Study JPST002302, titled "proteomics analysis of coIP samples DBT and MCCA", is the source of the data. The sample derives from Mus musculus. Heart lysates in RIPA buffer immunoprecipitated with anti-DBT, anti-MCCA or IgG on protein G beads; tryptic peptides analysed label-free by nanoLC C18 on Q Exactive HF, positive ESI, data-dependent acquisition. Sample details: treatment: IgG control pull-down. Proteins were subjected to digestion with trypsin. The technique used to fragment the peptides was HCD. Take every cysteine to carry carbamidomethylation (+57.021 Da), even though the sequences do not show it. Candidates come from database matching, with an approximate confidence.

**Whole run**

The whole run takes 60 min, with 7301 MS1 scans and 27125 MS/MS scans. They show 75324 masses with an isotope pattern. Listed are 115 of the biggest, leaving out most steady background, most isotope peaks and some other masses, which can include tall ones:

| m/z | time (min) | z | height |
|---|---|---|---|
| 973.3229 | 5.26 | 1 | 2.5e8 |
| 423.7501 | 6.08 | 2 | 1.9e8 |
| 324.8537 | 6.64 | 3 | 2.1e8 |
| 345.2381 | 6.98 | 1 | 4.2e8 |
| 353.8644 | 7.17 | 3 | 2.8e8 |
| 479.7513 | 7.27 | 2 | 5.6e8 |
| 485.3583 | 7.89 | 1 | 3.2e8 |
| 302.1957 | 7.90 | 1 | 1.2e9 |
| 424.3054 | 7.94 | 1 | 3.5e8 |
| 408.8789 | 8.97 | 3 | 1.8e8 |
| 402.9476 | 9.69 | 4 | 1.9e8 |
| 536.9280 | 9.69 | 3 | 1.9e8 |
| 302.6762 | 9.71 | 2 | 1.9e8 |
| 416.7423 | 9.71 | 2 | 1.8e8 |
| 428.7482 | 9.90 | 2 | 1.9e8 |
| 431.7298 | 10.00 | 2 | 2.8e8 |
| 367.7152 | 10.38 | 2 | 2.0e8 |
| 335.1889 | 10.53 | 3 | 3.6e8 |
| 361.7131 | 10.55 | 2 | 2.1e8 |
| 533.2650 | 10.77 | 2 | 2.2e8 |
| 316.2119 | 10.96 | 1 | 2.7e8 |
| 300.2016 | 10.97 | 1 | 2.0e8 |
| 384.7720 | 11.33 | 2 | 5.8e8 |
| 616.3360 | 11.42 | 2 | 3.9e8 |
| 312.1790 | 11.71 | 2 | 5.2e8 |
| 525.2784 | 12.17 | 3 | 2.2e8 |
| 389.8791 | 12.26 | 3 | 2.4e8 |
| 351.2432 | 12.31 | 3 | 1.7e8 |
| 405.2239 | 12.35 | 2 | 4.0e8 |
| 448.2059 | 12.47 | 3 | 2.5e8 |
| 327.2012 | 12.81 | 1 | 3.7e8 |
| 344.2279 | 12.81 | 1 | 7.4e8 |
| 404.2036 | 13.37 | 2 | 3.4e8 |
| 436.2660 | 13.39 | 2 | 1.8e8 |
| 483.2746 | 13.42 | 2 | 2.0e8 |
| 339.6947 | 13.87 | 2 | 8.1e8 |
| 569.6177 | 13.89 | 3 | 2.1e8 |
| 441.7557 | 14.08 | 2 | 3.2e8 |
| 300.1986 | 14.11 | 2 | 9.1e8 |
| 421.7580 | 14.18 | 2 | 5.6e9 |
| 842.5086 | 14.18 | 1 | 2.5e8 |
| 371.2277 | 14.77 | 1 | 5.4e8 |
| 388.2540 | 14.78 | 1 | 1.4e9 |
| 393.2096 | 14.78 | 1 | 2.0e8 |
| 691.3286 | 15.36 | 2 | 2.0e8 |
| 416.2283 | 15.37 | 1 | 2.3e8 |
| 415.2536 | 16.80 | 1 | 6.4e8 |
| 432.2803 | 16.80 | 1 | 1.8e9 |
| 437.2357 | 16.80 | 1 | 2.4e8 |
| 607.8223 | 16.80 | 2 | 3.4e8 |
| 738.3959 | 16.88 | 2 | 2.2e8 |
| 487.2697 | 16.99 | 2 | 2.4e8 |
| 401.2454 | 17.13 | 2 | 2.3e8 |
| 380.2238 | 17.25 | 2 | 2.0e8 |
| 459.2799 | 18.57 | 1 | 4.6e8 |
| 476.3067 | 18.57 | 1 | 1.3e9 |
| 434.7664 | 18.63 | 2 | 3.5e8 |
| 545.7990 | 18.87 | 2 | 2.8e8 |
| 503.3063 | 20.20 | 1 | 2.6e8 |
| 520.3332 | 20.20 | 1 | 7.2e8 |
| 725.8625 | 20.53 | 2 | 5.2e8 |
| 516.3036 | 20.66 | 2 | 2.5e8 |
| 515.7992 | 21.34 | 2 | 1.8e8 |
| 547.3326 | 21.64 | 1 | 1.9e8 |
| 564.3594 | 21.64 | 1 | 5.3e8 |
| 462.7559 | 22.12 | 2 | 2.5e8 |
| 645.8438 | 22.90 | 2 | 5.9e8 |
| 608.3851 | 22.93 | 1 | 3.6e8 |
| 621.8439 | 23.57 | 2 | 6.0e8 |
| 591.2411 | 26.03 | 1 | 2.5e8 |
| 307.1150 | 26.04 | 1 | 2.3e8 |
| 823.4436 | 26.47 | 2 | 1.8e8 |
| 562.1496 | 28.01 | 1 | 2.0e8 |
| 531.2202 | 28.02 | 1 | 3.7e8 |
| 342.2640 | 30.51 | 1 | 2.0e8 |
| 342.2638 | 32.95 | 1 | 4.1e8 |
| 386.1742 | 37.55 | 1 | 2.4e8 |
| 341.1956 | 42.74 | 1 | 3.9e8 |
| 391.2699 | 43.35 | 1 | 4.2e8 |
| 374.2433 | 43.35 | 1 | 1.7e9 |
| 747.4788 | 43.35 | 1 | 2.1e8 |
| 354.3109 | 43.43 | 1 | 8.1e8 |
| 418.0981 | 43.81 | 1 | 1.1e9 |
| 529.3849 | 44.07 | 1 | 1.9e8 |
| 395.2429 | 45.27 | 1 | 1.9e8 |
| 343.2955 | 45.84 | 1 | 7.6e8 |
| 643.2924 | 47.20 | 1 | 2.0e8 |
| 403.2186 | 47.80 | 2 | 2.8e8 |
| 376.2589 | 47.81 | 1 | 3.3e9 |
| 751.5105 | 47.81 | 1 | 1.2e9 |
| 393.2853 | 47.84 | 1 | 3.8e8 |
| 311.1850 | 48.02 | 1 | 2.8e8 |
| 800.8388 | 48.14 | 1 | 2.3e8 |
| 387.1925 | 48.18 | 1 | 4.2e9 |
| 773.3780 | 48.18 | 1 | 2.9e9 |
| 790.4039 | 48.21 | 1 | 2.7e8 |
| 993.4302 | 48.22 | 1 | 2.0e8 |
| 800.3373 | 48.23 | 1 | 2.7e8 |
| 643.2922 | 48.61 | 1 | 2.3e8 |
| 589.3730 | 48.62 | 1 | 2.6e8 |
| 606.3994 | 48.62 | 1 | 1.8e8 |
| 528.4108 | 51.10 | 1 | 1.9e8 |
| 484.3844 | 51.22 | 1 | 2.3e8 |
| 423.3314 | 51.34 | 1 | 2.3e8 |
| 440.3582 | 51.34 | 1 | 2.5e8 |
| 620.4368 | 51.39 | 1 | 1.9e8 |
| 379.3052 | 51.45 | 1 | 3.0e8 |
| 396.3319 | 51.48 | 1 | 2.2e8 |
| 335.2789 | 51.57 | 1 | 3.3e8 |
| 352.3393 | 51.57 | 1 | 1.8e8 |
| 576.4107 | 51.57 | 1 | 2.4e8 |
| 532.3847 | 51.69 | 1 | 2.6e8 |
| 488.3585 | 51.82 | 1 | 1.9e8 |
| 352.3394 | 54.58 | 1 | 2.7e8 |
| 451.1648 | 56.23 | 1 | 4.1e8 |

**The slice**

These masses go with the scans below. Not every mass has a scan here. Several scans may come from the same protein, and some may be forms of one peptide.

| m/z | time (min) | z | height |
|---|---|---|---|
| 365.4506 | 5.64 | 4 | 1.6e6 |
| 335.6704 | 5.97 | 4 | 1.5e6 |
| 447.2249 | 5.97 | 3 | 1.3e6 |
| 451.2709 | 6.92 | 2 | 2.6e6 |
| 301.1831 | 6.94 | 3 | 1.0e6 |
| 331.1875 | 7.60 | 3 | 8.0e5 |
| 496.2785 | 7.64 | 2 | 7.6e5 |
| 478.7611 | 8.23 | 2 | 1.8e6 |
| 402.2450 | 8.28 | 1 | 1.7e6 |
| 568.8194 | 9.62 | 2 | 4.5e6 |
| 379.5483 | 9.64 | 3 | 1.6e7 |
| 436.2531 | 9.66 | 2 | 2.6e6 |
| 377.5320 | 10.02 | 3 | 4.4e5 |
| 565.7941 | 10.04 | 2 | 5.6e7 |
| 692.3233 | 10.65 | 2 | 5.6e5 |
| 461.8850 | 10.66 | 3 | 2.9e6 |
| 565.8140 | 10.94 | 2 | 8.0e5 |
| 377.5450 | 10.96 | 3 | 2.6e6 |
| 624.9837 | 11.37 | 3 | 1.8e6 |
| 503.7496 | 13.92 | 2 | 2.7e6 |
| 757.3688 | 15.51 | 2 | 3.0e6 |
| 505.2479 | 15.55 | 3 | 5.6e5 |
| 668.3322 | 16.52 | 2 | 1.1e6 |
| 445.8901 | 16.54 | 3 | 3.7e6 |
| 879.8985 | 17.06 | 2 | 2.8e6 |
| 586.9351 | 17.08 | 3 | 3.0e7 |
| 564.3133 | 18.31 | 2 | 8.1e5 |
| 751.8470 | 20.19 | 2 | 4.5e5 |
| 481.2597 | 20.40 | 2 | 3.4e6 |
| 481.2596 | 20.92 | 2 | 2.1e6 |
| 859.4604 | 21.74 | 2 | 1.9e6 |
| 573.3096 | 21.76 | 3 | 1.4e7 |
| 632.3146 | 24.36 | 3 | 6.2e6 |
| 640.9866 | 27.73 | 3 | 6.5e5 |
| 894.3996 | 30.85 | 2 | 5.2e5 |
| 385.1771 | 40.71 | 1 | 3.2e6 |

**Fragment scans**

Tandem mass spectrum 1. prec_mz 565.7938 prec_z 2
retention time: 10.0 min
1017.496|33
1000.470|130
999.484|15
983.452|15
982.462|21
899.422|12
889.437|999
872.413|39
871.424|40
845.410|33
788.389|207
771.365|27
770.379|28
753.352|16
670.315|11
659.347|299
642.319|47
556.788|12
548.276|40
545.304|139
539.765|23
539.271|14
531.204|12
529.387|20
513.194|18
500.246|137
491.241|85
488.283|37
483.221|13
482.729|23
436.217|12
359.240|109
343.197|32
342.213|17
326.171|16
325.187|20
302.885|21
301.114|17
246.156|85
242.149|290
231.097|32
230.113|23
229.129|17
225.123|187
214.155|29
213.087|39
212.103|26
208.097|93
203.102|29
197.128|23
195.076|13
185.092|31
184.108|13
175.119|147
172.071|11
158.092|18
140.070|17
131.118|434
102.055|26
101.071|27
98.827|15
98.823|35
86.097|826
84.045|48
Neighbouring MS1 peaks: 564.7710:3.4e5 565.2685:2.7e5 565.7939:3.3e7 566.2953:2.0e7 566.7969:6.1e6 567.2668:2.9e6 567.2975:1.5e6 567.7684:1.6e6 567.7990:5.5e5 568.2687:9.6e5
Proposed sequence: LQTENGELAR (very high)
Matched peaks:
  84.045 Imm-E-H2O
  86.097 Imm-L/I
  101.071 Imm-Q
  102.055 Imm-E
  158.092 y1-NH3
  172.071 NG internal
  175.119 y1
  203.102 TE-CO internal
  212.103 QT-H2O internal
  213.087 TE-H2O internal
  214.155 a2
  225.123 b2-NH3
  229.129 y2-NH3
  230.113 QT internal
  231.097 TE internal
  242.149 b2
  246.156 y2
  301.114 ENG internal
  325.187 b3-H2O
  326.171 b3-NH3
  342.213 y3-NH3
  343.197 b3
  359.240 y3
  436.217 y8-H2O++
  488.283 y4
  500.246 y9-H2O++
  545.304 y5
  556.788 prec-H2O++
  642.319 y6-NH3
  659.347 y6
  770.379 y7-H2O
  771.365 y7-NH3
  788.389 y7
  871.424 y8-H2O
  872.413 y8-NH3
  889.437 y8
  999.484 y9-H2O
  1000.470 y9-NH3
  1017.496 y9

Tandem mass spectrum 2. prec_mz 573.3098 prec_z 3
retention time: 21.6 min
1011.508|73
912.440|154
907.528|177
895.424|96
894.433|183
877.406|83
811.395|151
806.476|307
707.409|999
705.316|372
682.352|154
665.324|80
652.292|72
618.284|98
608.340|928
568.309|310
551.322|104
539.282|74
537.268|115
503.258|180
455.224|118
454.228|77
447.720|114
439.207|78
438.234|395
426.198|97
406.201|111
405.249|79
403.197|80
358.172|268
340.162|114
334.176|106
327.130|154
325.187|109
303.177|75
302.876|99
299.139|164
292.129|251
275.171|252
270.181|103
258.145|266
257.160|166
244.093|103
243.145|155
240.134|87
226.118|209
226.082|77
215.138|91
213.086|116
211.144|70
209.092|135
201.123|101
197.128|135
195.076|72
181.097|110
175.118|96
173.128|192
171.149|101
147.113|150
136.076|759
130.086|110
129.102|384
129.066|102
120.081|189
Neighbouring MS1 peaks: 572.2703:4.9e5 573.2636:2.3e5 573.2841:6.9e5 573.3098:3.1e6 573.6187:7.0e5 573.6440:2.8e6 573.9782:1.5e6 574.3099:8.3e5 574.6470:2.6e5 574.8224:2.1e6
Proposed sequence: NKDPLNETVVGLYQK (very high)
Matched peaks:
  129.102 y1-H2O
  130.086 y1-NH3
  136.076 Imm-Y
  147.113 y1
  173.128 TV-CO internal
  201.123 TV internal
  211.144 PL internal
  213.086 DP internal
  226.082 NE-H2O internal
  226.118 b2-NH3
  243.145 b2
  244.093 NE internal
  257.160 y2-H2O
  258.145 y2-NH3
  270.181 VGL internal
  275.171 y2
  292.129 YQ internal
  325.187 PLN internal
  334.176 GLY internal
  340.162 b3-H2O
  358.172 b3
  406.201 b7++
  438.234 y3
  447.720 b8-H2O++
  454.228 PLNE internal
  455.224 b4
  551.322 y4
  568.309 b5
  608.340 y5
  665.324 b6-NH3
  682.352 b6
  707.409 y6
  806.476 y7
  811.395 b7
  894.433 b8-H2O
  895.424 b8-NH3
  907.528 y8
  912.440 b8
  1011.508 b9

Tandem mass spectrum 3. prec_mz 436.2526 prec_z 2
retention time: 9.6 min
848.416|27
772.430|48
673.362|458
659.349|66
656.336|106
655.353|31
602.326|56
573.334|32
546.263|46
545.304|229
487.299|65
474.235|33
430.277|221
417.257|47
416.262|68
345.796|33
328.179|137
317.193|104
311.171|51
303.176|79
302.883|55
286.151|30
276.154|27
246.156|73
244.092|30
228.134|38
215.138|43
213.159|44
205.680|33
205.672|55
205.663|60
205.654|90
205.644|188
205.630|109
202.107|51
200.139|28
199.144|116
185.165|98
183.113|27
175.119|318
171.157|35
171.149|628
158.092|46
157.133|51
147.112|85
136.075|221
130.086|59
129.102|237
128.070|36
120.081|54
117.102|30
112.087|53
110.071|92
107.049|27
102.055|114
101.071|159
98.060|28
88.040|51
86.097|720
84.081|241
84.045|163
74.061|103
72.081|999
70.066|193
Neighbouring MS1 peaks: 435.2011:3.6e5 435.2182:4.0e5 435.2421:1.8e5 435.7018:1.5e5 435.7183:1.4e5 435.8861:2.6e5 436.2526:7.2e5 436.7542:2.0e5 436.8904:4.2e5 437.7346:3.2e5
Proposed sequence: VVQDLAAR (very high)
Matched peaks:
  72.081 Imm-V
  84.045 Imm-Q-NH3
  86.097 Imm-L/I
  88.040 Imm-D
  101.071 Imm-Q
  112.087 Imm-R-NH3
  158.092 y1-NH3
  171.149 a2
  175.119 y1
  199.144 b2
  200.139 VQ-CO internal
  228.134 VQ internal
  244.092 QD internal
  246.156 y2
  317.193 y3
  328.179 y6-H2O++
  430.277 y4
  545.304 y5
  655.353 y6-H2O
  656.336 y6-NH3
  673.362 y6
  772.430 y7

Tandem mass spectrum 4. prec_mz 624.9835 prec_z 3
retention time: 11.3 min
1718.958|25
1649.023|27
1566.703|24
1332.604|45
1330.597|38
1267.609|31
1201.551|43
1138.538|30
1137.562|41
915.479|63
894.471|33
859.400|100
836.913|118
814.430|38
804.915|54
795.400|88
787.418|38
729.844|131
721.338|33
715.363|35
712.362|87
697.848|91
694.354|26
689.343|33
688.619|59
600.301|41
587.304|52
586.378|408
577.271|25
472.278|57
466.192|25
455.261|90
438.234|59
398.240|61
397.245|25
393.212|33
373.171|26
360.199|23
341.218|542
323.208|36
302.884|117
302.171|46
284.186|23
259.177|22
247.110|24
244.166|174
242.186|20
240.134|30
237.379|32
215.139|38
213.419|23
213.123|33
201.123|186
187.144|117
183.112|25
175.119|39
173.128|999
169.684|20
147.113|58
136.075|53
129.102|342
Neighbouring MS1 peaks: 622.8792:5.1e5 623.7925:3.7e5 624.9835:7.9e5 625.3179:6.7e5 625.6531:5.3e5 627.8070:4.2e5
Proposed sequence: TVTIKEDQVM[Oxidation]Q[Deamidated]QNPPK (low) or TVTIKEDQVM[Oxidation]QQ[Deamidated]NPPK (low)
These differ only in where the modification sits.
Matched peaks (top candidate):
  129.102 y1-H2O
  147.113 y1
  173.128 a2
  183.112 b2-H2O
  187.144 TI-CO internal
  201.123 b2
  215.139 TI internal
  242.186 IK internal
  244.166 y2
  247.110 VM[Oxidation] internal
  302.171 b3
  323.208 y3-H2O
  341.218 y3
  373.171 KED internal
  397.245 b4-H2O
  438.234 y4-NH3
  455.261 y4
  472.278 TIKE internal
  697.848 y12-CH4SO++
  712.362 y6
  721.338 y12-NH3++
  729.844 y12++
  787.418 b7
  795.400 y7-CH4SO
  804.915 y14-CH4SO++
  836.913 y14++
  859.400 y7
  894.471 y8-CH4SO
  915.479 b8
  1201.551 y10
  1330.597 y11

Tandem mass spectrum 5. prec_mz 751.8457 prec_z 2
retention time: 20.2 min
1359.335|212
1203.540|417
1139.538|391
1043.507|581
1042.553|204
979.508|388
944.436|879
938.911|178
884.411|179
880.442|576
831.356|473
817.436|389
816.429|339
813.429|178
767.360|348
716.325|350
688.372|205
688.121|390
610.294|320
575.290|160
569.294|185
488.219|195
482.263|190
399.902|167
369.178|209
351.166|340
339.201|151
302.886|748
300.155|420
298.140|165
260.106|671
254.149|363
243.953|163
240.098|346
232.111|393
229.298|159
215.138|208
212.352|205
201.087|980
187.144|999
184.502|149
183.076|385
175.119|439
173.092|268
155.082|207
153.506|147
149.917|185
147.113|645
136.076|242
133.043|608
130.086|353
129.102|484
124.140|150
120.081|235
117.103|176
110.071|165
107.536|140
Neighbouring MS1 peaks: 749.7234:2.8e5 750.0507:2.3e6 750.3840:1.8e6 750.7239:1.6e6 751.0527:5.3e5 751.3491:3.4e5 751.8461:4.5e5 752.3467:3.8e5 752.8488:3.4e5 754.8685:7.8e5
Proposed sequence: EAVCVIDM[Oxidation]SSFTK (very high)
Matched peaks:
  120.081 Imm-F
  129.102 y1-H2O
  130.086 y1-NH3
  133.043 Imm-C(cam)
  147.113 y1
  173.092 a2
  183.076 b2-H2O
  201.087 b2
  300.155 b3
  482.263 y4
  488.219 CVID internal
  569.294 y5
  716.325 y6
  767.360 y7-CH4SO
  831.356 y7
  880.442 y8-CH4SO
  944.436 y8
  979.508 y9-CH4SO
  1043.507 y9
  1139.538 y10-CH4SO
  1203.540 y10

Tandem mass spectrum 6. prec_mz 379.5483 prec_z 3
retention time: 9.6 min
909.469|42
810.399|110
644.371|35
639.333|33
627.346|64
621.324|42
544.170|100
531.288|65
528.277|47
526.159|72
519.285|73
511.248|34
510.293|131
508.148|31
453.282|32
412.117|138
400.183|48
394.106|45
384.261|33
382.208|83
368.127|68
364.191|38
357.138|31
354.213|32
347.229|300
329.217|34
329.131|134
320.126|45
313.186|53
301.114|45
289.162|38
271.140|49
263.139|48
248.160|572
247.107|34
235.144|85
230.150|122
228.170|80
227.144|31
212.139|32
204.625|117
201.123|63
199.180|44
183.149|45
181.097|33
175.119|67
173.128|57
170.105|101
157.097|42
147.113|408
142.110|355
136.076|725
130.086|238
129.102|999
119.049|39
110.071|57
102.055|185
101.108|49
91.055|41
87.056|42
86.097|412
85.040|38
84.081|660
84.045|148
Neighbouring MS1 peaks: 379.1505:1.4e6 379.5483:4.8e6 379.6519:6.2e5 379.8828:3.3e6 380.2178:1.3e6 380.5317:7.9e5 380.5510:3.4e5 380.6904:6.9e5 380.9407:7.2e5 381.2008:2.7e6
Proposed sequence: VKVGNEYVTK (very high)
Matched peaks:
  84.045 Imm-E-H2O
  84.081 Imm-K-NH3
  87.056 Imm-N
  101.108 Imm-K
  102.055 Imm-E
  129.102 y1-H2O
  130.086 y1-NH3
  136.076 Imm-Y
  147.113 y1
  228.170 b2
  230.150 y2-H2O
  248.160 y2
  271.140 VGN internal
  301.114 GNE internal
  329.217 y3-H2O
  347.229 y3
  384.261 b4
  400.183 VGNE internal
  510.293 y4
  519.285 y9++
  621.324 y5-H2O
  627.346 b6
  639.333 y5
  810.399 y7
  909.469 y8

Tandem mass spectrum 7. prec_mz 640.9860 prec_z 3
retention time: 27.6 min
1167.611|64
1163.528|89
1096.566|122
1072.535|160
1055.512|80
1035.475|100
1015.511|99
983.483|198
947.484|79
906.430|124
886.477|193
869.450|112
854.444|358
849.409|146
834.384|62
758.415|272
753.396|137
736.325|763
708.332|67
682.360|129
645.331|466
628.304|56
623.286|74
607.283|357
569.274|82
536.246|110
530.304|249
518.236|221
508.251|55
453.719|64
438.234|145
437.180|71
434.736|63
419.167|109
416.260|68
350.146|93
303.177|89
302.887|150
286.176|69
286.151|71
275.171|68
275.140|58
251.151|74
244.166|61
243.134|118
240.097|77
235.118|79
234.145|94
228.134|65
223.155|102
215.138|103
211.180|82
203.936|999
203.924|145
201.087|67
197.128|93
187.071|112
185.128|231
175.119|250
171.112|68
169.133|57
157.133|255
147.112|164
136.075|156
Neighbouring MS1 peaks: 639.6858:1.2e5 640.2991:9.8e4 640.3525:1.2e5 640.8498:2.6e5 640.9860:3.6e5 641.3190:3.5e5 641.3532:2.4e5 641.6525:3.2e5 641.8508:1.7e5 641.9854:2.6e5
Proposed sequence: [Delta:H(2)C(2)]-HADSVAELGEQIDNLQR (moderate)
Matched peaks:
  171.112 VA internal
  175.119 y1
  187.071 AD internal
  201.087 AE internal
  215.138 EL-CO internal
  228.134 NL internal
  235.118 b2
  243.134 EL internal
  286.151 y2-NH3
  303.177 y2
  350.146 b3
  416.260 y3
  419.167 b4-H2O
  434.736 y7-H2O++
  437.180 b4
  453.719 b9++
  508.251 a5
  518.236 b10++
  530.304 y4
  536.246 b5
  607.283 b6
  628.304 y5-NH3
  645.331 y5
  708.332 a7
  736.325 b7
  758.415 y6
  849.409 b8
  869.450 y7-NH3
  886.477 y7
  906.430 b9
  1015.511 y8
  1035.475 b10
  1055.512 y9-NH3
  1072.535 y9
  1163.528 b11
  1167.611 y10-H2O

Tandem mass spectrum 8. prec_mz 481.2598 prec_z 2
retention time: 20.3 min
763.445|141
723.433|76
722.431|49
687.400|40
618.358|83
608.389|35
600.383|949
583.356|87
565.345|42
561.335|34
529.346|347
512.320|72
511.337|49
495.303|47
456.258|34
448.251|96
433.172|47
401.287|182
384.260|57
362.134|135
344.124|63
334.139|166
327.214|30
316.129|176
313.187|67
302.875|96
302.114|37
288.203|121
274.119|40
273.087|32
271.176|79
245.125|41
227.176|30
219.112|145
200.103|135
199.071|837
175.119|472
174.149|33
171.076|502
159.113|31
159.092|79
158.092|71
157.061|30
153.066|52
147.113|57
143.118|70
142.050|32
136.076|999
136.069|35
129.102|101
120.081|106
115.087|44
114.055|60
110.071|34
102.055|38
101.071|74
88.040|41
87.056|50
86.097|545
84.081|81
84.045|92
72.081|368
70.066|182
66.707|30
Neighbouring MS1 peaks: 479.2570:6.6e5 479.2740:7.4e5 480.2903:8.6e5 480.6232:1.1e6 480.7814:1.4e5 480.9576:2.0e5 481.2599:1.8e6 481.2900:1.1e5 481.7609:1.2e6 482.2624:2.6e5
Proposed sequence: [Delta:H(2)C(2)]-DGYAQILR (high)
Matched peaks:
  84.045 Imm-Q-NH3
  86.097 Imm-L/I
  88.040 Imm-D
  101.071 Imm-Q
  114.055 a1
  136.076 Imm-Y
  142.050 b1
  158.092 y1-NH3
  171.076 a2
  175.119 y1
  199.071 b2
  200.103 AQ internal
  227.176 IL internal
  271.176 y2-NH3
  288.203 y2
  313.187 AQI internal
  334.139 a3
  344.124 b3-H2O
  362.134 b3
  384.260 y3-NH3
  401.287 y3
  433.172 b4
  511.337 y4-H2O
  512.320 y4-NH3
  529.346 y4
  583.356 y5-NH3
  600.383 y5
  763.445 y6

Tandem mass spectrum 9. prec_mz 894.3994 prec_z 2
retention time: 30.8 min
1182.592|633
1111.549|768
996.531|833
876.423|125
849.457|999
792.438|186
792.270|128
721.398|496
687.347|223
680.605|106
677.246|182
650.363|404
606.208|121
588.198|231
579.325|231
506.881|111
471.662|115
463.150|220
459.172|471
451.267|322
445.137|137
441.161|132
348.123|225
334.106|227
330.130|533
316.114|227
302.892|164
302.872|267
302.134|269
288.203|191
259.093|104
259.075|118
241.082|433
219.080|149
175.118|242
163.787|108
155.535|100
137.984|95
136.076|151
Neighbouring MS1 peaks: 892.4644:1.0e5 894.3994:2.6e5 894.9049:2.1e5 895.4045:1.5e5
Proposed sequence: [Carbamyl]-TDAQM[Oxidation]ADFGAAAQYLR (moderate)
Matched peaks:
  136.076 Imm-Y
  175.118 y1
  219.080 M[Oxidation]A internal
  288.203 y2
  334.106 M[Oxidation]AD internal
  451.267 y3
  579.325 y4
  588.198 b5-H2O
  650.363 y5
  677.246 b6
  721.398 y6
  792.270 b7
  792.438 y7
  849.457 y8
  996.531 y9
  1111.549 y10
  1182.592 y11

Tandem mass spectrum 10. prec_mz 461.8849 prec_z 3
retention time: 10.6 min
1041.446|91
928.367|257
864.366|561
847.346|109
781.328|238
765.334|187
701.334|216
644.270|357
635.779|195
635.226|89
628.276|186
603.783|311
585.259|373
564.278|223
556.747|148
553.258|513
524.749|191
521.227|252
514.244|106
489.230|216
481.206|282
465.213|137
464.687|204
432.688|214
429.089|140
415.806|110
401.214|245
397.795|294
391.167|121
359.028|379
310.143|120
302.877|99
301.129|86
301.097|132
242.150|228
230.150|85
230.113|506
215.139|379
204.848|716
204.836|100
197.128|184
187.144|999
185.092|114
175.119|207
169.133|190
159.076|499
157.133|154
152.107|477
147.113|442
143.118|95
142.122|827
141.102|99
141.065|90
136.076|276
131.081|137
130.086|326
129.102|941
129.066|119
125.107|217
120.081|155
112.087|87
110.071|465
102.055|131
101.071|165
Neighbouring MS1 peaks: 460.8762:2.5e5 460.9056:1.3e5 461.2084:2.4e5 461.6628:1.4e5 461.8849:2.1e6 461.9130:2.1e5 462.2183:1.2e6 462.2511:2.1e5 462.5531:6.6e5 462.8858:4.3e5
Proposed sequence: LTGAIM[Dioxidation]HYGNM[Oxidation]K (high)
Matched peaks:
  110.071 Imm-H
  129.102 y1-H2O
  130.086 y1-NH3
  136.076 Imm-Y
  147.113 y1
  187.144 a2
  197.128 b2-H2O
  215.139 b2
  230.113 TGA internal
  230.150 y2-CH4SO
  242.150 GAI internal
  391.167 y3-NH3
  401.214 y4-CH4SO
  432.688 y7-CH4SO++
  464.687 y7++
  465.213 y4
  489.230 y8-CH4SO++
  521.227 y8++
  524.749 y9-CH4SO++
  553.258 y10-CH4SO++
  556.747 y9++
  564.278 y5-CH4SO
  585.259 y10++
  603.783 y11-CH4SO++
  628.276 y5
  635.779 y11++
  701.334 y6-CH4SO
  765.334 y6
  864.366 y7-CH4SO
  928.367 y7
  1041.446 y8

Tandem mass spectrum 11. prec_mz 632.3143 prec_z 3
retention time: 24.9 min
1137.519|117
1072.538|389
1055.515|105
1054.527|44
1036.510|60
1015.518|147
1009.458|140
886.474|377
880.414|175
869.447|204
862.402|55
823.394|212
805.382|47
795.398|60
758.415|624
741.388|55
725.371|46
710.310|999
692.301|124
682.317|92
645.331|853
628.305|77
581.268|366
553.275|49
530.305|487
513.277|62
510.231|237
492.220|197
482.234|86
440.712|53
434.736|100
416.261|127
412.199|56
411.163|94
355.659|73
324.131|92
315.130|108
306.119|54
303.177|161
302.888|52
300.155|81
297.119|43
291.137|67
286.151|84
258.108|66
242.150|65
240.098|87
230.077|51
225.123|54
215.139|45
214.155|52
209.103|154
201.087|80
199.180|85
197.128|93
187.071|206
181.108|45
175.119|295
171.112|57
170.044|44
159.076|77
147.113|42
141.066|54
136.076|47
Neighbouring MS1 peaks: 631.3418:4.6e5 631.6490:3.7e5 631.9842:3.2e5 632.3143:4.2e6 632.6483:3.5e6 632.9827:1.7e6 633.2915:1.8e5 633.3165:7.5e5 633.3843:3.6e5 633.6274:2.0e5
Proposed sequence: HADSVAELGEQIDNLQR (very high)
Matched peaks:
  159.076 AD-CO internal
  171.112 VA internal
  175.119 y1
  181.108 a2
  187.071 AD internal
  201.087 AE internal
  209.103 b2
  214.155 QI-CO internal
  230.077 DN internal
  240.098 EQ-H2O internal
  242.150 QI internal
  258.108 EQ internal
  286.151 y2-NH3
  291.137 b6++
  297.119 GEQ-H2O internal
  300.155 VAE internal
  303.177 y2
  306.119 b3-H2O
  315.130 GEQ internal
  324.131 b3
  355.659 b7++
  411.163 b4
  412.199 b8++
  416.261 y3
  434.736 y7-H2O++
  440.712 b9++
  482.234 a5
  492.220 b5-H2O
  510.231 b5
  513.277 y4-NH3
  530.305 y4
  553.275 a6
  581.268 b6
  628.305 y5-NH3
  645.331 y5
  682.317 a7
  692.301 b7-H2O
  710.310 b7
  741.388 y6-NH3
  758.415 y6
  795.398 a8
  805.382 b8-H2O
  823.394 b8
  862.402 b9-H2O
  869.447 y7-NH3
  880.414 b9
  886.474 y7
  1009.458 b10
  1015.518 y8
  1054.527 y9-H2O
  1055.515 y9-NH3
  1072.538 y9
  1137.519 b11

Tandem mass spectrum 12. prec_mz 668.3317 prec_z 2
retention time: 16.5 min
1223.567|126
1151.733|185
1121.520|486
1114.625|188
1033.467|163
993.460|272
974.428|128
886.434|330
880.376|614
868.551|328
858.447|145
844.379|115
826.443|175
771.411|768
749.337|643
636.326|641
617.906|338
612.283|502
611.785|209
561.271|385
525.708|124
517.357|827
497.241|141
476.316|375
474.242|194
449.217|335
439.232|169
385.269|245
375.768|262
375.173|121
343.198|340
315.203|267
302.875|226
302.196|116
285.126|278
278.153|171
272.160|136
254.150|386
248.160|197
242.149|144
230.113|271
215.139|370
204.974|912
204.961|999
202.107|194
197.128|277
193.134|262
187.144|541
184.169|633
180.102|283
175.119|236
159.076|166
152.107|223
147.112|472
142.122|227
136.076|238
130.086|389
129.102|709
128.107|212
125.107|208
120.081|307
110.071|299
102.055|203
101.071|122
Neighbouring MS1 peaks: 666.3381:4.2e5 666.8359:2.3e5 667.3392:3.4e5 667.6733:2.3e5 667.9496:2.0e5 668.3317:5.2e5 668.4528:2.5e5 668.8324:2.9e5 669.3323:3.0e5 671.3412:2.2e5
Relative to scan 10, the neutral mass is about 47.98 Da lighter. Shared peaks include scan 10's b2 and y1. Shifted by that mass, divided by the ion's charge: scan 10's y7 to 880.376, y8 to 993.460, y8++ to 497.241, y10++ to 561.271, y11++ to 611.785.
Proposed sequence: LTGAIMHYGNMK (very high)
Matched peaks:
  110.071 Imm-H
  129.102 y1-H2O
  130.086 y1-NH3
  136.076 Imm-Y
  147.112 y1
  187.144 a2
  197.128 b2-H2O
  215.139 b2
  230.113 TGA internal
  242.149 GAI internal
  254.150 b3-H2O
  272.160 b3
  278.153 y2
  315.203 a4
  343.198 b4
  375.173 y6++
  449.217 y4
  497.241 y8++
  561.271 y10++
  611.785 y11++
  612.283 y5
  749.337 y6
  880.376 y7
  993.460 y8
  1121.520 y10

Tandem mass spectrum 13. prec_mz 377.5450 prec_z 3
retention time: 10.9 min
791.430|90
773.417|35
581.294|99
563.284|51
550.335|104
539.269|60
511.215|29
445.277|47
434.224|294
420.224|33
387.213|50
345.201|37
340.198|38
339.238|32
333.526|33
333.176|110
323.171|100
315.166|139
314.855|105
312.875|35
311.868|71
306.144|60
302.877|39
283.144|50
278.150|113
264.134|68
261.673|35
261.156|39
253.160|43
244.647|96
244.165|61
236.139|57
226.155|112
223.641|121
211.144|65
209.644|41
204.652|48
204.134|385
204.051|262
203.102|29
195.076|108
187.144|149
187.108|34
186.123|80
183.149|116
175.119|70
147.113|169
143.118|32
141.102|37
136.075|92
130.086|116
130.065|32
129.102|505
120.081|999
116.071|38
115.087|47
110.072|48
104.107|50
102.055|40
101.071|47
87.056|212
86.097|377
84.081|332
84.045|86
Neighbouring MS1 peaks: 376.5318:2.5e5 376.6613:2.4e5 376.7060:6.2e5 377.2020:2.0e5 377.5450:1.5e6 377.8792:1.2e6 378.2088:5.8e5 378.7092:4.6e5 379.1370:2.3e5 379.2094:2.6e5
Proposed sequence: NPKPIFTEGK (very high)
Matched peaks:
  84.045 Imm-E-H2O
  84.081 Imm-K-NH3
  86.097 Imm-L/I
  87.056 a1
  102.055 Imm-E
  120.081 Imm-F
  129.102 y1-H2O
  130.086 y1-NH3
  147.113 y1
  183.149 PI-CO internal
  186.123 y2-H2O
  187.108 y2-NH3
  195.076 b2-NH3
  204.134 y2
  211.144 PI internal
  226.155 PK internal
  315.166 y3-H2O
  323.171 b3-NH3
  333.176 y3
  339.238 KPI internal
  340.198 b3
  387.213 y7-H2O++
  420.224 b4-NH3
  434.224 y4
  550.335 b5
  563.284 y5-H2O
  581.294 y5
  773.417 y7-H2O
  791.430 y7

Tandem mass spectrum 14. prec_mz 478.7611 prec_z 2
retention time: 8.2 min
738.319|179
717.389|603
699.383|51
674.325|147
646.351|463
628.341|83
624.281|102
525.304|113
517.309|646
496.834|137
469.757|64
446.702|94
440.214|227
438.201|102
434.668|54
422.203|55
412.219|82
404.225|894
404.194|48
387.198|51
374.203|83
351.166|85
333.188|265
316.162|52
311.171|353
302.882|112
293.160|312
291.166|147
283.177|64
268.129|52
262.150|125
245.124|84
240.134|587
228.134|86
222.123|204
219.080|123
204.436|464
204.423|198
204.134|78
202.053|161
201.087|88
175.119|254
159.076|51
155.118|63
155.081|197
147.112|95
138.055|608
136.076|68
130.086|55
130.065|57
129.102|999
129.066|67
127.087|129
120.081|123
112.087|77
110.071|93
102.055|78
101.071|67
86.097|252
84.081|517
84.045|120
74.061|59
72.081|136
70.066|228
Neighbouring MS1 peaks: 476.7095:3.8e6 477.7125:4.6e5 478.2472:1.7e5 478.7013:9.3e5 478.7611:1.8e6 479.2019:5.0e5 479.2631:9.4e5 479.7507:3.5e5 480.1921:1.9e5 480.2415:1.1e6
Proposed sequence: [Gln->pyro-Glu]-QKAEIAASR (very high)
Matched peaks:
  84.045 a1
  84.081 Imm-K-NH3
  86.097 Imm-L/I
  101.071 Imm-Q
  102.055 Imm-E
  112.087 Imm-R-NH3
  159.076 AS internal
  175.119 y1
  201.087 AE internal
  222.123 b2-H2O
  240.134 b2
  245.124 y2-NH3
  262.150 y2
  283.177 a3
  293.160 b3-H2O
  311.171 b3
  316.162 y3-NH3
  333.188 y3
  387.198 y4-NH3
  404.225 y4
  412.219 a4
  422.203 b4-H2O
  440.214 b4
  469.757 prec-H2O++
  517.309 y5
  628.341 y6-H2O
  646.351 y6
  699.383 y7-H2O
  717.389 y7
Probable co-eluting peptide: AM[Oxidation]NWM[Oxidation]SGK, 2+, precursor 478.70. Ions: y1 147.112, y2 204.134, b2 219.080, y3 291.166, y4 438.201, y5 624.281, y6 738.319

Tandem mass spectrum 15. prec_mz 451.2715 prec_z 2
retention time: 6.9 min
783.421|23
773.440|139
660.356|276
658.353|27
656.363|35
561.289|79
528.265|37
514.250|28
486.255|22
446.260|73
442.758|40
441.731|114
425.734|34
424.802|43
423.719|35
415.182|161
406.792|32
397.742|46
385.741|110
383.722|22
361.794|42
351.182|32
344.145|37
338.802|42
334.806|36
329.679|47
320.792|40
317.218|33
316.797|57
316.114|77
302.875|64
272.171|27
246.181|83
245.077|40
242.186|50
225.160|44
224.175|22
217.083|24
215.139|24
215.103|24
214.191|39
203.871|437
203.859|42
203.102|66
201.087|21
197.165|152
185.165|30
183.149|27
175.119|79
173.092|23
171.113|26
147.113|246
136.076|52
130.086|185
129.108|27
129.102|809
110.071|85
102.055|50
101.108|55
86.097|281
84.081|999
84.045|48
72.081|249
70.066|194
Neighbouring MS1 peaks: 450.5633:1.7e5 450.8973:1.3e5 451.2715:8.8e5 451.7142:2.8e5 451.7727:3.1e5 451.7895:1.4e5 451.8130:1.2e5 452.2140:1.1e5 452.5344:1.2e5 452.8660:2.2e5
Proposed sequence: KIVDEAVK (very high)
Matched peaks:
  72.081 Imm-V
  84.045 Imm-E-H2O
  84.081 Imm-K-NH3
  86.097 Imm-L/I
  101.108 a1
  102.055 Imm-E
  129.102 y1-H2O
  130.086 y1-NH3
  147.113 y1
  214.191 a2
  224.175 b2-H2O
  225.160 b2-NH3
  242.186 b2
  246.181 y2
  316.114 DEA internal
  317.218 y3
  344.145 VDE internal
  415.182 VDEA internal
  442.758 prec-NH3++
  446.260 y4
  561.289 y5
  656.363 b6
  660.356 y6
  773.440 y7

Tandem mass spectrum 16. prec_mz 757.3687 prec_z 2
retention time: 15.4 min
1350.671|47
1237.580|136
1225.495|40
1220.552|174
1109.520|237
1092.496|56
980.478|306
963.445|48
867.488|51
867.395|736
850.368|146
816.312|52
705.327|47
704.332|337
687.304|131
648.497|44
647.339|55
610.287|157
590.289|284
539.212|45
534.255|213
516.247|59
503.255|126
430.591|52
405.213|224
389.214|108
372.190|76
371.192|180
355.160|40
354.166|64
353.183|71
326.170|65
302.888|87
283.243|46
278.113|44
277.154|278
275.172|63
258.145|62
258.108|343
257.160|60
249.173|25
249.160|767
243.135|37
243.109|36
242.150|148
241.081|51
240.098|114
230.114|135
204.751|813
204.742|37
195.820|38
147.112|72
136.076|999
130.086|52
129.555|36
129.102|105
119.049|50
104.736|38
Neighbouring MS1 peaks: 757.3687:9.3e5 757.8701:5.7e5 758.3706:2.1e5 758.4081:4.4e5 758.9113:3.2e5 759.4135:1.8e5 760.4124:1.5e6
Proposed sequence: YLQEIYNSNNQK (very high)
Matched peaks:
  129.102 y1-H2O
  130.086 y1-NH3
  136.076 Imm-Y
  147.112 y1
  230.114 QE-CO internal
  240.098 QE-H2O internal
  242.150 LQ internal
  243.109 NQ internal
  243.135 EI internal
  249.160 a2
  257.160 y2-H2O
  258.108 QE internal
  258.145 y2-NH3
  275.172 y2
  277.154 b2
  278.113 YN internal
  353.183 LQE-H2O internal
  371.192 LQE internal
  372.190 y3-NH3
  389.214 y3
  405.213 b3
  503.255 y4
  516.247 b4-H2O
  534.255 b4
  590.289 y5
  610.287 y10-H2O++
  647.339 b5
  687.304 y6-NH3
  704.332 y6
  850.368 y7-NH3
  867.395 y7
  963.445 y8-NH3
  980.478 y8
  1092.496 y9-NH3
  1109.520 y9
  1220.552 y10-NH3
  1237.580 y10
  1350.671 y11

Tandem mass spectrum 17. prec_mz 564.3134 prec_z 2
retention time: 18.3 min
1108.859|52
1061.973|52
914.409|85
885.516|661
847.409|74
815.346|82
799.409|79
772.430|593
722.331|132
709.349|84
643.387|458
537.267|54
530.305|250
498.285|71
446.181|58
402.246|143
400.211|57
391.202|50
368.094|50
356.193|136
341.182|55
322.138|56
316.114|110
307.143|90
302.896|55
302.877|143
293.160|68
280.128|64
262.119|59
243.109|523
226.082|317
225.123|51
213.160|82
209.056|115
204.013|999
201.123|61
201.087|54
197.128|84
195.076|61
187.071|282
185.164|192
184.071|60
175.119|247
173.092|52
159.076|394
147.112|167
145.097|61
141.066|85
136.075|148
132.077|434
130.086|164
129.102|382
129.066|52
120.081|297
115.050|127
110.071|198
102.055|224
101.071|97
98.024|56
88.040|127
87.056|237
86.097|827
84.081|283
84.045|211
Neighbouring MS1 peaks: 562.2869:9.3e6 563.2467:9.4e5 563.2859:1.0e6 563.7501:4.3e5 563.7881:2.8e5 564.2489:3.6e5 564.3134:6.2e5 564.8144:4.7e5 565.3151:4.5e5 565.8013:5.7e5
Proposed sequence: NQLEIQNLR (very high)
Matched peaks:
  84.045 Imm-E-H2O
  86.097 Imm-L/I
  87.056 a1
  101.071 Imm-Q
  102.055 Imm-E
  175.119 y1
  226.082 b2-NH3
  243.109 b2
  356.193 b3
  402.246 y3
  498.285 y8-H2O++
  530.305 y4
  643.387 y5
  709.349 b6-NH3
  772.430 y6
  885.516 y7

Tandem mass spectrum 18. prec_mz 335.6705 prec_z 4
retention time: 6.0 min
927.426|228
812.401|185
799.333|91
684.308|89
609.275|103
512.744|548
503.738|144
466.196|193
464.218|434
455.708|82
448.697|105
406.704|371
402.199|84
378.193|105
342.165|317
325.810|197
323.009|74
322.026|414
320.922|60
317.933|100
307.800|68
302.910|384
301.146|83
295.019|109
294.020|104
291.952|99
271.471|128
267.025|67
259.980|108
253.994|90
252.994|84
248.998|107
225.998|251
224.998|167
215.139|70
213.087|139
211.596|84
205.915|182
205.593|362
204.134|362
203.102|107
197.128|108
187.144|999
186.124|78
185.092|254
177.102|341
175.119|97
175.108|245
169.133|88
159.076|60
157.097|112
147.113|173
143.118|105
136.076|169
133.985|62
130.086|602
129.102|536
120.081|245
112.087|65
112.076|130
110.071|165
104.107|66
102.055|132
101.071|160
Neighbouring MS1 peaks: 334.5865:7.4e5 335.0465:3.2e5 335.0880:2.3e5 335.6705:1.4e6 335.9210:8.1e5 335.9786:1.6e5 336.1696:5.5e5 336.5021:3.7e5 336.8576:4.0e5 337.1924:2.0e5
Proposed sequence: TTLPDGHREEGK (very high)
Matched peaks:
  102.055 Imm-E
  110.071 Imm-H
  112.087 Imm-R-NH3
  129.102 y1-H2O
  130.086 y1-NH3
  147.113 y1
  175.108 a2
  185.092 b2-H2O
  186.124 y2-H2O
  203.102 b2
  204.134 y2
  271.471 y7+++
  342.165 y9+++
  378.193 y6++
  406.704 y7++
  455.708 y8-NH3++
  464.218 y8++
  503.738 y9-H2O++
  512.744 y9++
  812.401 y7
  927.426 y8

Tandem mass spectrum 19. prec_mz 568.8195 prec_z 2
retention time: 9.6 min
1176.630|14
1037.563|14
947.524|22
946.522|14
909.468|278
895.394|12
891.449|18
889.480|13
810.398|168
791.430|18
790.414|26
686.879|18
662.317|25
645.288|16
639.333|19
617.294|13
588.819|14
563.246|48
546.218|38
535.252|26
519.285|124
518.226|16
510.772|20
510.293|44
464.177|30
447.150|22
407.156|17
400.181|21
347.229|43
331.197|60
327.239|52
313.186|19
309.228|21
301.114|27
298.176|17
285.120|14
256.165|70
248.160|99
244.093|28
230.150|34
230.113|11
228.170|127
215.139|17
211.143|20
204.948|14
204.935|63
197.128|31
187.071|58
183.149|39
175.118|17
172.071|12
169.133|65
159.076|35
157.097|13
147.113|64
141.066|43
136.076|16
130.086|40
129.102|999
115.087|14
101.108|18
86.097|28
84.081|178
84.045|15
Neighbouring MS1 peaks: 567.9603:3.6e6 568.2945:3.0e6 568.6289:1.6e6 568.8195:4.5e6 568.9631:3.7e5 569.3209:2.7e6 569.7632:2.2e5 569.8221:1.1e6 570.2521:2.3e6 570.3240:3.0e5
Same neutral mass as scan 6, in a different charge state and at about the same time. Recurring here: that scan's y1, y2, y3, y4, y5, y7, y8 and y9++.
Proposed sequence: VKVGNEYVTK (very high)
Matched peaks:
  84.045 Imm-E-H2O
  84.081 Imm-K-NH3
  101.108 Imm-K
  129.102 y1-H2O
  130.086 y1-NH3
  136.076 Imm-Y
  147.113 y1
  211.143 b2-NH3
  228.170 b2
  230.150 y2-H2O
  248.160 y2
  301.114 GNE internal
  309.228 b3-H2O
  327.239 b3
  347.229 y3
  400.181 VGNE internal
  407.156 NEY internal
  464.177 GNEY internal
  510.293 y4
  510.772 y9-NH3++
  519.285 y9++
  639.333 y5
  790.414 b7
  810.398 y7
  889.480 b8
  891.449 y8-H2O
  909.468 y8
  1037.563 y9

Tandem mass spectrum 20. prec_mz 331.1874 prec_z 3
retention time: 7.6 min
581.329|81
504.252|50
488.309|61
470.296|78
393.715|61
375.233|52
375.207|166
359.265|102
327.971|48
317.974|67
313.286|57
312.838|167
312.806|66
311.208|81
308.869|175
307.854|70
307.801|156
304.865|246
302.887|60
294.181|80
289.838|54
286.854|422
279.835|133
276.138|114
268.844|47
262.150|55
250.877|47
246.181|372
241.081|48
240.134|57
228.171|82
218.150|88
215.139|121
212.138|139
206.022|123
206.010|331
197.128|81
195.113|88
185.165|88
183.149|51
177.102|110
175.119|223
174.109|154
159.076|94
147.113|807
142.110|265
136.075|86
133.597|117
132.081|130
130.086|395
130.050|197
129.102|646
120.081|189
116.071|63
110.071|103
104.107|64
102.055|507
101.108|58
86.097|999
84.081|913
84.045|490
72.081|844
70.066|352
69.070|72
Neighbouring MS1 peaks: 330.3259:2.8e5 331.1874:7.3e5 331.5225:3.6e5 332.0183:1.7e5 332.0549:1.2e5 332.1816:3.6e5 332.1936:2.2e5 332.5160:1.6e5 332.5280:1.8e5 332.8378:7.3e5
Proposed sequence: KM[Oxidation]VEEIVK (very high)
Matched peaks:
  72.081 Imm-V
  84.045 Imm-E-H2O
  84.081 Imm-K-NH3
  86.097 Imm-L/I
  101.108 a1
  102.055 Imm-E
  129.102 y1-H2O
  130.086 y1-NH3
  147.113 y1
  212.138 b2-CH4SO
  228.171 y2-H2O
  246.181 y2
  276.138 b2
  311.208 b3-CH4SO
  359.265 y3
  375.207 b3
  470.296 y4-H2O
  488.309 y4
  504.252 b4

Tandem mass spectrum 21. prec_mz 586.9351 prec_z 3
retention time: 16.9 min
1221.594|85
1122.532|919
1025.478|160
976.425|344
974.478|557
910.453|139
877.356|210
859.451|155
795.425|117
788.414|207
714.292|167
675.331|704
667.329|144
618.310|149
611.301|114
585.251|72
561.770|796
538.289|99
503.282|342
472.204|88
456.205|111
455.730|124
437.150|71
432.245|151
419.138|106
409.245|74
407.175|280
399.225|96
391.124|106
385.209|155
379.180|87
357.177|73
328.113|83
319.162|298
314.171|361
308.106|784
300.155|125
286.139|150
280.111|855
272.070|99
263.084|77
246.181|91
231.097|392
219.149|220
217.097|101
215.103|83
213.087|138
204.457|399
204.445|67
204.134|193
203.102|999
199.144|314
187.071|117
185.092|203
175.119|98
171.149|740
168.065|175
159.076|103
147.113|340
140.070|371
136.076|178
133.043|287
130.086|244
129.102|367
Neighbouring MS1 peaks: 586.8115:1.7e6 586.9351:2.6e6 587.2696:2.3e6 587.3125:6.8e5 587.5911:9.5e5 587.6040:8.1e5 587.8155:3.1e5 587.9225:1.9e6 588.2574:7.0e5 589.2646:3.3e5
Proposed sequence: TECFVPDDKEEYVK (very high)
Matched peaks:
  129.102 y1-H2O
  130.086 y1-NH3
  133.043 Imm-C(cam)
  136.076 Imm-Y
  147.113 y1
  203.102 a2
  213.087 b2-H2O
  231.097 b2
  246.181 y2
  328.113 PDD internal
  391.124 b3
  407.175 CFV internal
  409.245 y3
  419.138 ECF-H2O internal
  437.150 ECF internal
  455.730 y7++
  538.289 y4
  561.770 y9++
  585.251 PDDKE internal
  611.301 y10++
  667.329 y5
  714.292 PDDKEE internal
  795.425 y6
  910.453 y7
  1025.478 y8
  1122.532 y9
  1221.594 y10
Probable co-eluting peptide: VVDALGNAIDGK, 2+, precursor 586.32. Ions: b2 199.144, y2 204.134, b3 314.171, y3 319.162, b4 385.209, y4 432.245, y5 503.282

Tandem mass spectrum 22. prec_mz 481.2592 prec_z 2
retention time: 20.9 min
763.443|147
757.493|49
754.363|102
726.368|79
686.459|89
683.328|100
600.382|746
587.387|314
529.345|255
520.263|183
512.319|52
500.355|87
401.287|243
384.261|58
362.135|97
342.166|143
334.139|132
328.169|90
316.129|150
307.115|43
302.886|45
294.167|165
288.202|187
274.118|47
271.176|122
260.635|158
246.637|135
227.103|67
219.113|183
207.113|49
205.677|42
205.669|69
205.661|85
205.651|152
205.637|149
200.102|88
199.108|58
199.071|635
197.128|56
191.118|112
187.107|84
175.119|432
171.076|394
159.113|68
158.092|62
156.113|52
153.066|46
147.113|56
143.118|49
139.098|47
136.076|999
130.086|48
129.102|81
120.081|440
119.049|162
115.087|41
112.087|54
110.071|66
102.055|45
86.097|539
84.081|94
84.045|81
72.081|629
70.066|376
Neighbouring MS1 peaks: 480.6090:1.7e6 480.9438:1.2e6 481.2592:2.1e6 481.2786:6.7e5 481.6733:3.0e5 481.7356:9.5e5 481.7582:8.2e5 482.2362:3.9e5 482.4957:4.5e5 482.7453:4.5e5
The same precursor as scan 8. The peaks in common include scan 8's b2, b3, y1, y2, y3, y4, y5 and y6.
Proposed sequence: [Delta:H(2)C(2)]-DGYAQILR (high)
Matched peaks:
  84.045 Imm-Q-NH3
  86.097 Imm-L/I
  112.087 Imm-R-NH3
  136.076 Imm-Y
  158.092 y1-NH3
  171.076 a2
  175.119 y1
  199.071 b2
  200.102 AQ internal
  271.176 y2-NH3
  288.202 y2
  334.139 a3
  362.135 b3
  384.261 y3-NH3
  401.287 y3
  512.319 y4-NH3
  529.345 y4
  600.382 y5
  763.443 y6

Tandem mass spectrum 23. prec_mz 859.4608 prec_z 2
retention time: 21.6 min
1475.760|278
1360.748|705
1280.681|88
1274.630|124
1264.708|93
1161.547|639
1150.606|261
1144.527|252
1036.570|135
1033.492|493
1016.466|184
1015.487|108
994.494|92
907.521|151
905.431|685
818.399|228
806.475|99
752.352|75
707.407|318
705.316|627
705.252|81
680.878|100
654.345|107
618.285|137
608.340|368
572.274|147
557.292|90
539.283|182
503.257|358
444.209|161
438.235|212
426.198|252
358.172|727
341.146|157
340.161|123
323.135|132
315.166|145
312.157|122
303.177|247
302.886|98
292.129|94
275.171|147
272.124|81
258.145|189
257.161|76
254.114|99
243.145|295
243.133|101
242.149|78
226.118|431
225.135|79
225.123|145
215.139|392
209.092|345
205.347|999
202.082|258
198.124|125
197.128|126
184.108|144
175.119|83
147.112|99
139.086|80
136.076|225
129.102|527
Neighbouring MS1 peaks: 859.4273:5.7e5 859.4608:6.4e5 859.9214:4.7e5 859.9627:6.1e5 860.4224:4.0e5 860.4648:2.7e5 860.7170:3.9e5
The same neutral mass as scan 2, in a different charge state and at about the same time. The peaks in common include scan 2's b3, y1, y2, y3, y5, y6, y7 and y8.
Proposed sequence: NKDPLNETVVGLYQK (very high)
Matched peaks:
  129.102 y1-H2O
  136.076 Imm-Y
  147.112 y1
  225.135 b2-H2O
  226.118 b2-NH3
  243.145 b2
  257.161 y2-H2O
  258.145 y2-NH3
  275.171 y2
  340.161 b3-H2O
  341.146 b3-NH3
  358.172 b3
  438.235 y3
  444.209 NETV internal
  608.340 y5
  654.345 PLNETV internal
  680.878 y12++
  707.407 y6
  806.475 y7
  907.521 y8
  994.494 b9-NH3
  1036.570 y9
  1150.606 y10
  1280.681 b12
  1360.748 y12
  1475.760 y13

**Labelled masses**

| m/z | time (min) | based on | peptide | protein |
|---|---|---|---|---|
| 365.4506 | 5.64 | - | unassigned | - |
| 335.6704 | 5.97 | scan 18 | TTLPDGHREEGK | Jph2 |
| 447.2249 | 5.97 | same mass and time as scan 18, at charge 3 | TTLPDGHREEGK | Jph2 |
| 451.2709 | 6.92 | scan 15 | KIVDEAVK | Acss1 |
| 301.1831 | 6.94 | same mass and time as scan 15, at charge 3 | KIVDEAVK | Acss1 |
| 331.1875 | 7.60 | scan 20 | KM[Oxidation]VEEIVK | Fgg |
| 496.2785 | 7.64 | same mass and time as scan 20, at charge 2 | KM[Oxidation]VEEIVK | Fgg |
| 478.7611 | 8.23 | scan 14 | [Gln->pyro-Glu]-QKAEIAASR | Jph2 (or a close relative) |
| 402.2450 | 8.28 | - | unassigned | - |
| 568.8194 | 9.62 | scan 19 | VKVGNEYVTK | Myh6 (or a close relative) |
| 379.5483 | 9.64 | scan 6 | VKVGNEYVTK | Myh6 (or a close relative) |
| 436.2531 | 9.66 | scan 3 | VVQDLAAR | Lamb2 |
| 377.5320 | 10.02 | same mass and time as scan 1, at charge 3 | LQTENGELAR | Myh6 |
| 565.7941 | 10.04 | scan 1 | LQTENGELAR | Myh6 |
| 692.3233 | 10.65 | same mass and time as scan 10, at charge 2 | LTGAIM[Dioxidation]HYGNM[Oxidation]K | Myh6 |
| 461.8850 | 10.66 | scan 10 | LTGAIM[Dioxidation]HYGNM[Oxidation]K | Myh6 |
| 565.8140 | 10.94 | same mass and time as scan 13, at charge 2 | NPKPIFTEGK | Pdpr |
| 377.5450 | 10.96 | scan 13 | NPKPIFTEGK | Pdpr |
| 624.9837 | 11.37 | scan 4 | TVTIKEDQVM[Oxidation]Q[Deamidated]QNPPK (site uncertain) | Myh6 |
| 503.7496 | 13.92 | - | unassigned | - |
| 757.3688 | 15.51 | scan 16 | YLQEIYNSNNQK | Fgg |
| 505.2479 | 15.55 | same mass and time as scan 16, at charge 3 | YLQEIYNSNNQK | Fgg |
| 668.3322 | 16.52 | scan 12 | LTGAIMHYGNMK | Myh6 |
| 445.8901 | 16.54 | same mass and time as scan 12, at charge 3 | LTGAIMHYGNMK | Myh6 |
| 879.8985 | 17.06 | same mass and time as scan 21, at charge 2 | TECFVPDDKEEYVK | Myh6 |
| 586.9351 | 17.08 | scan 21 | TECFVPDDKEEYVK | Myh6 |
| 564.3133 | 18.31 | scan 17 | NQLEIQNLR | Pdpr |
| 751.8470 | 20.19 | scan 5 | EAVCVIDM[Oxidation]SSFTK | Pdpr |
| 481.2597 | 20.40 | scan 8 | [Delta:H(2)C(2)]-DGYAQILR | Aco2 |
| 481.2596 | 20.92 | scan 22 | [Delta:H(2)C(2)]-DGYAQILR | Aco2 |
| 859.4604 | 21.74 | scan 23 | NKDPLNETVVGLYQK | Myh6 (or a close relative) |
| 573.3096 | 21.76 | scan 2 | NKDPLNETVVGLYQK | Myh6 (or a close relative) |
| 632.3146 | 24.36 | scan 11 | HADSVAELGEQIDNLQR | Myh6 (or a close relative) |
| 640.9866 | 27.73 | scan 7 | [Delta:H(2)C(2)]-HADSVAELGEQIDNLQR (uncertain) | Myh6 (or a close relative), if the peptide is right |
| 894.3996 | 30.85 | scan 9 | [Carbamyl]-TDAQM[Oxidation]ADFGAAAQYLR (uncertain) | Myh6, if the peptide is right |
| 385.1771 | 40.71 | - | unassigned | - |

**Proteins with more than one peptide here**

- Scans 1, 2, 4, 6, 10, 11, 12, 19, 21 and 23: 7 peptides of Myosin-6 (Myh6, Q02566). These scans cover residues 35-48, 68-83, 353-364, 405-414, 598-612, 1198-1214 and 1282-1291 of its 1938 residues. 3 of the peptides could also come from a close relative. Scans 7 and 9 may belong here too.
- Scans 5, 13 and 17: 3 peptides of Pyruvate dehydrogenase phosphatase regulatory subunit, mitochondrial (Pdpr, Q7TSQ8). These scans cover residues 307-325 and 518-530 of its 878 residues.
- Scans 14 and 18: 2 peptides of Junctophilin-2 (Jph2, Q9ET78). These scans cover residues 323-334 and 376-384 of its 696 residues. 1 of the peptides could also come from a close relative.
- Scans 16 and 20: 2 peptides of Fibrinogen gamma chain (Fgg, Q8VCM7). These scans cover residues 113-120 and 134-145 of its 436 residues.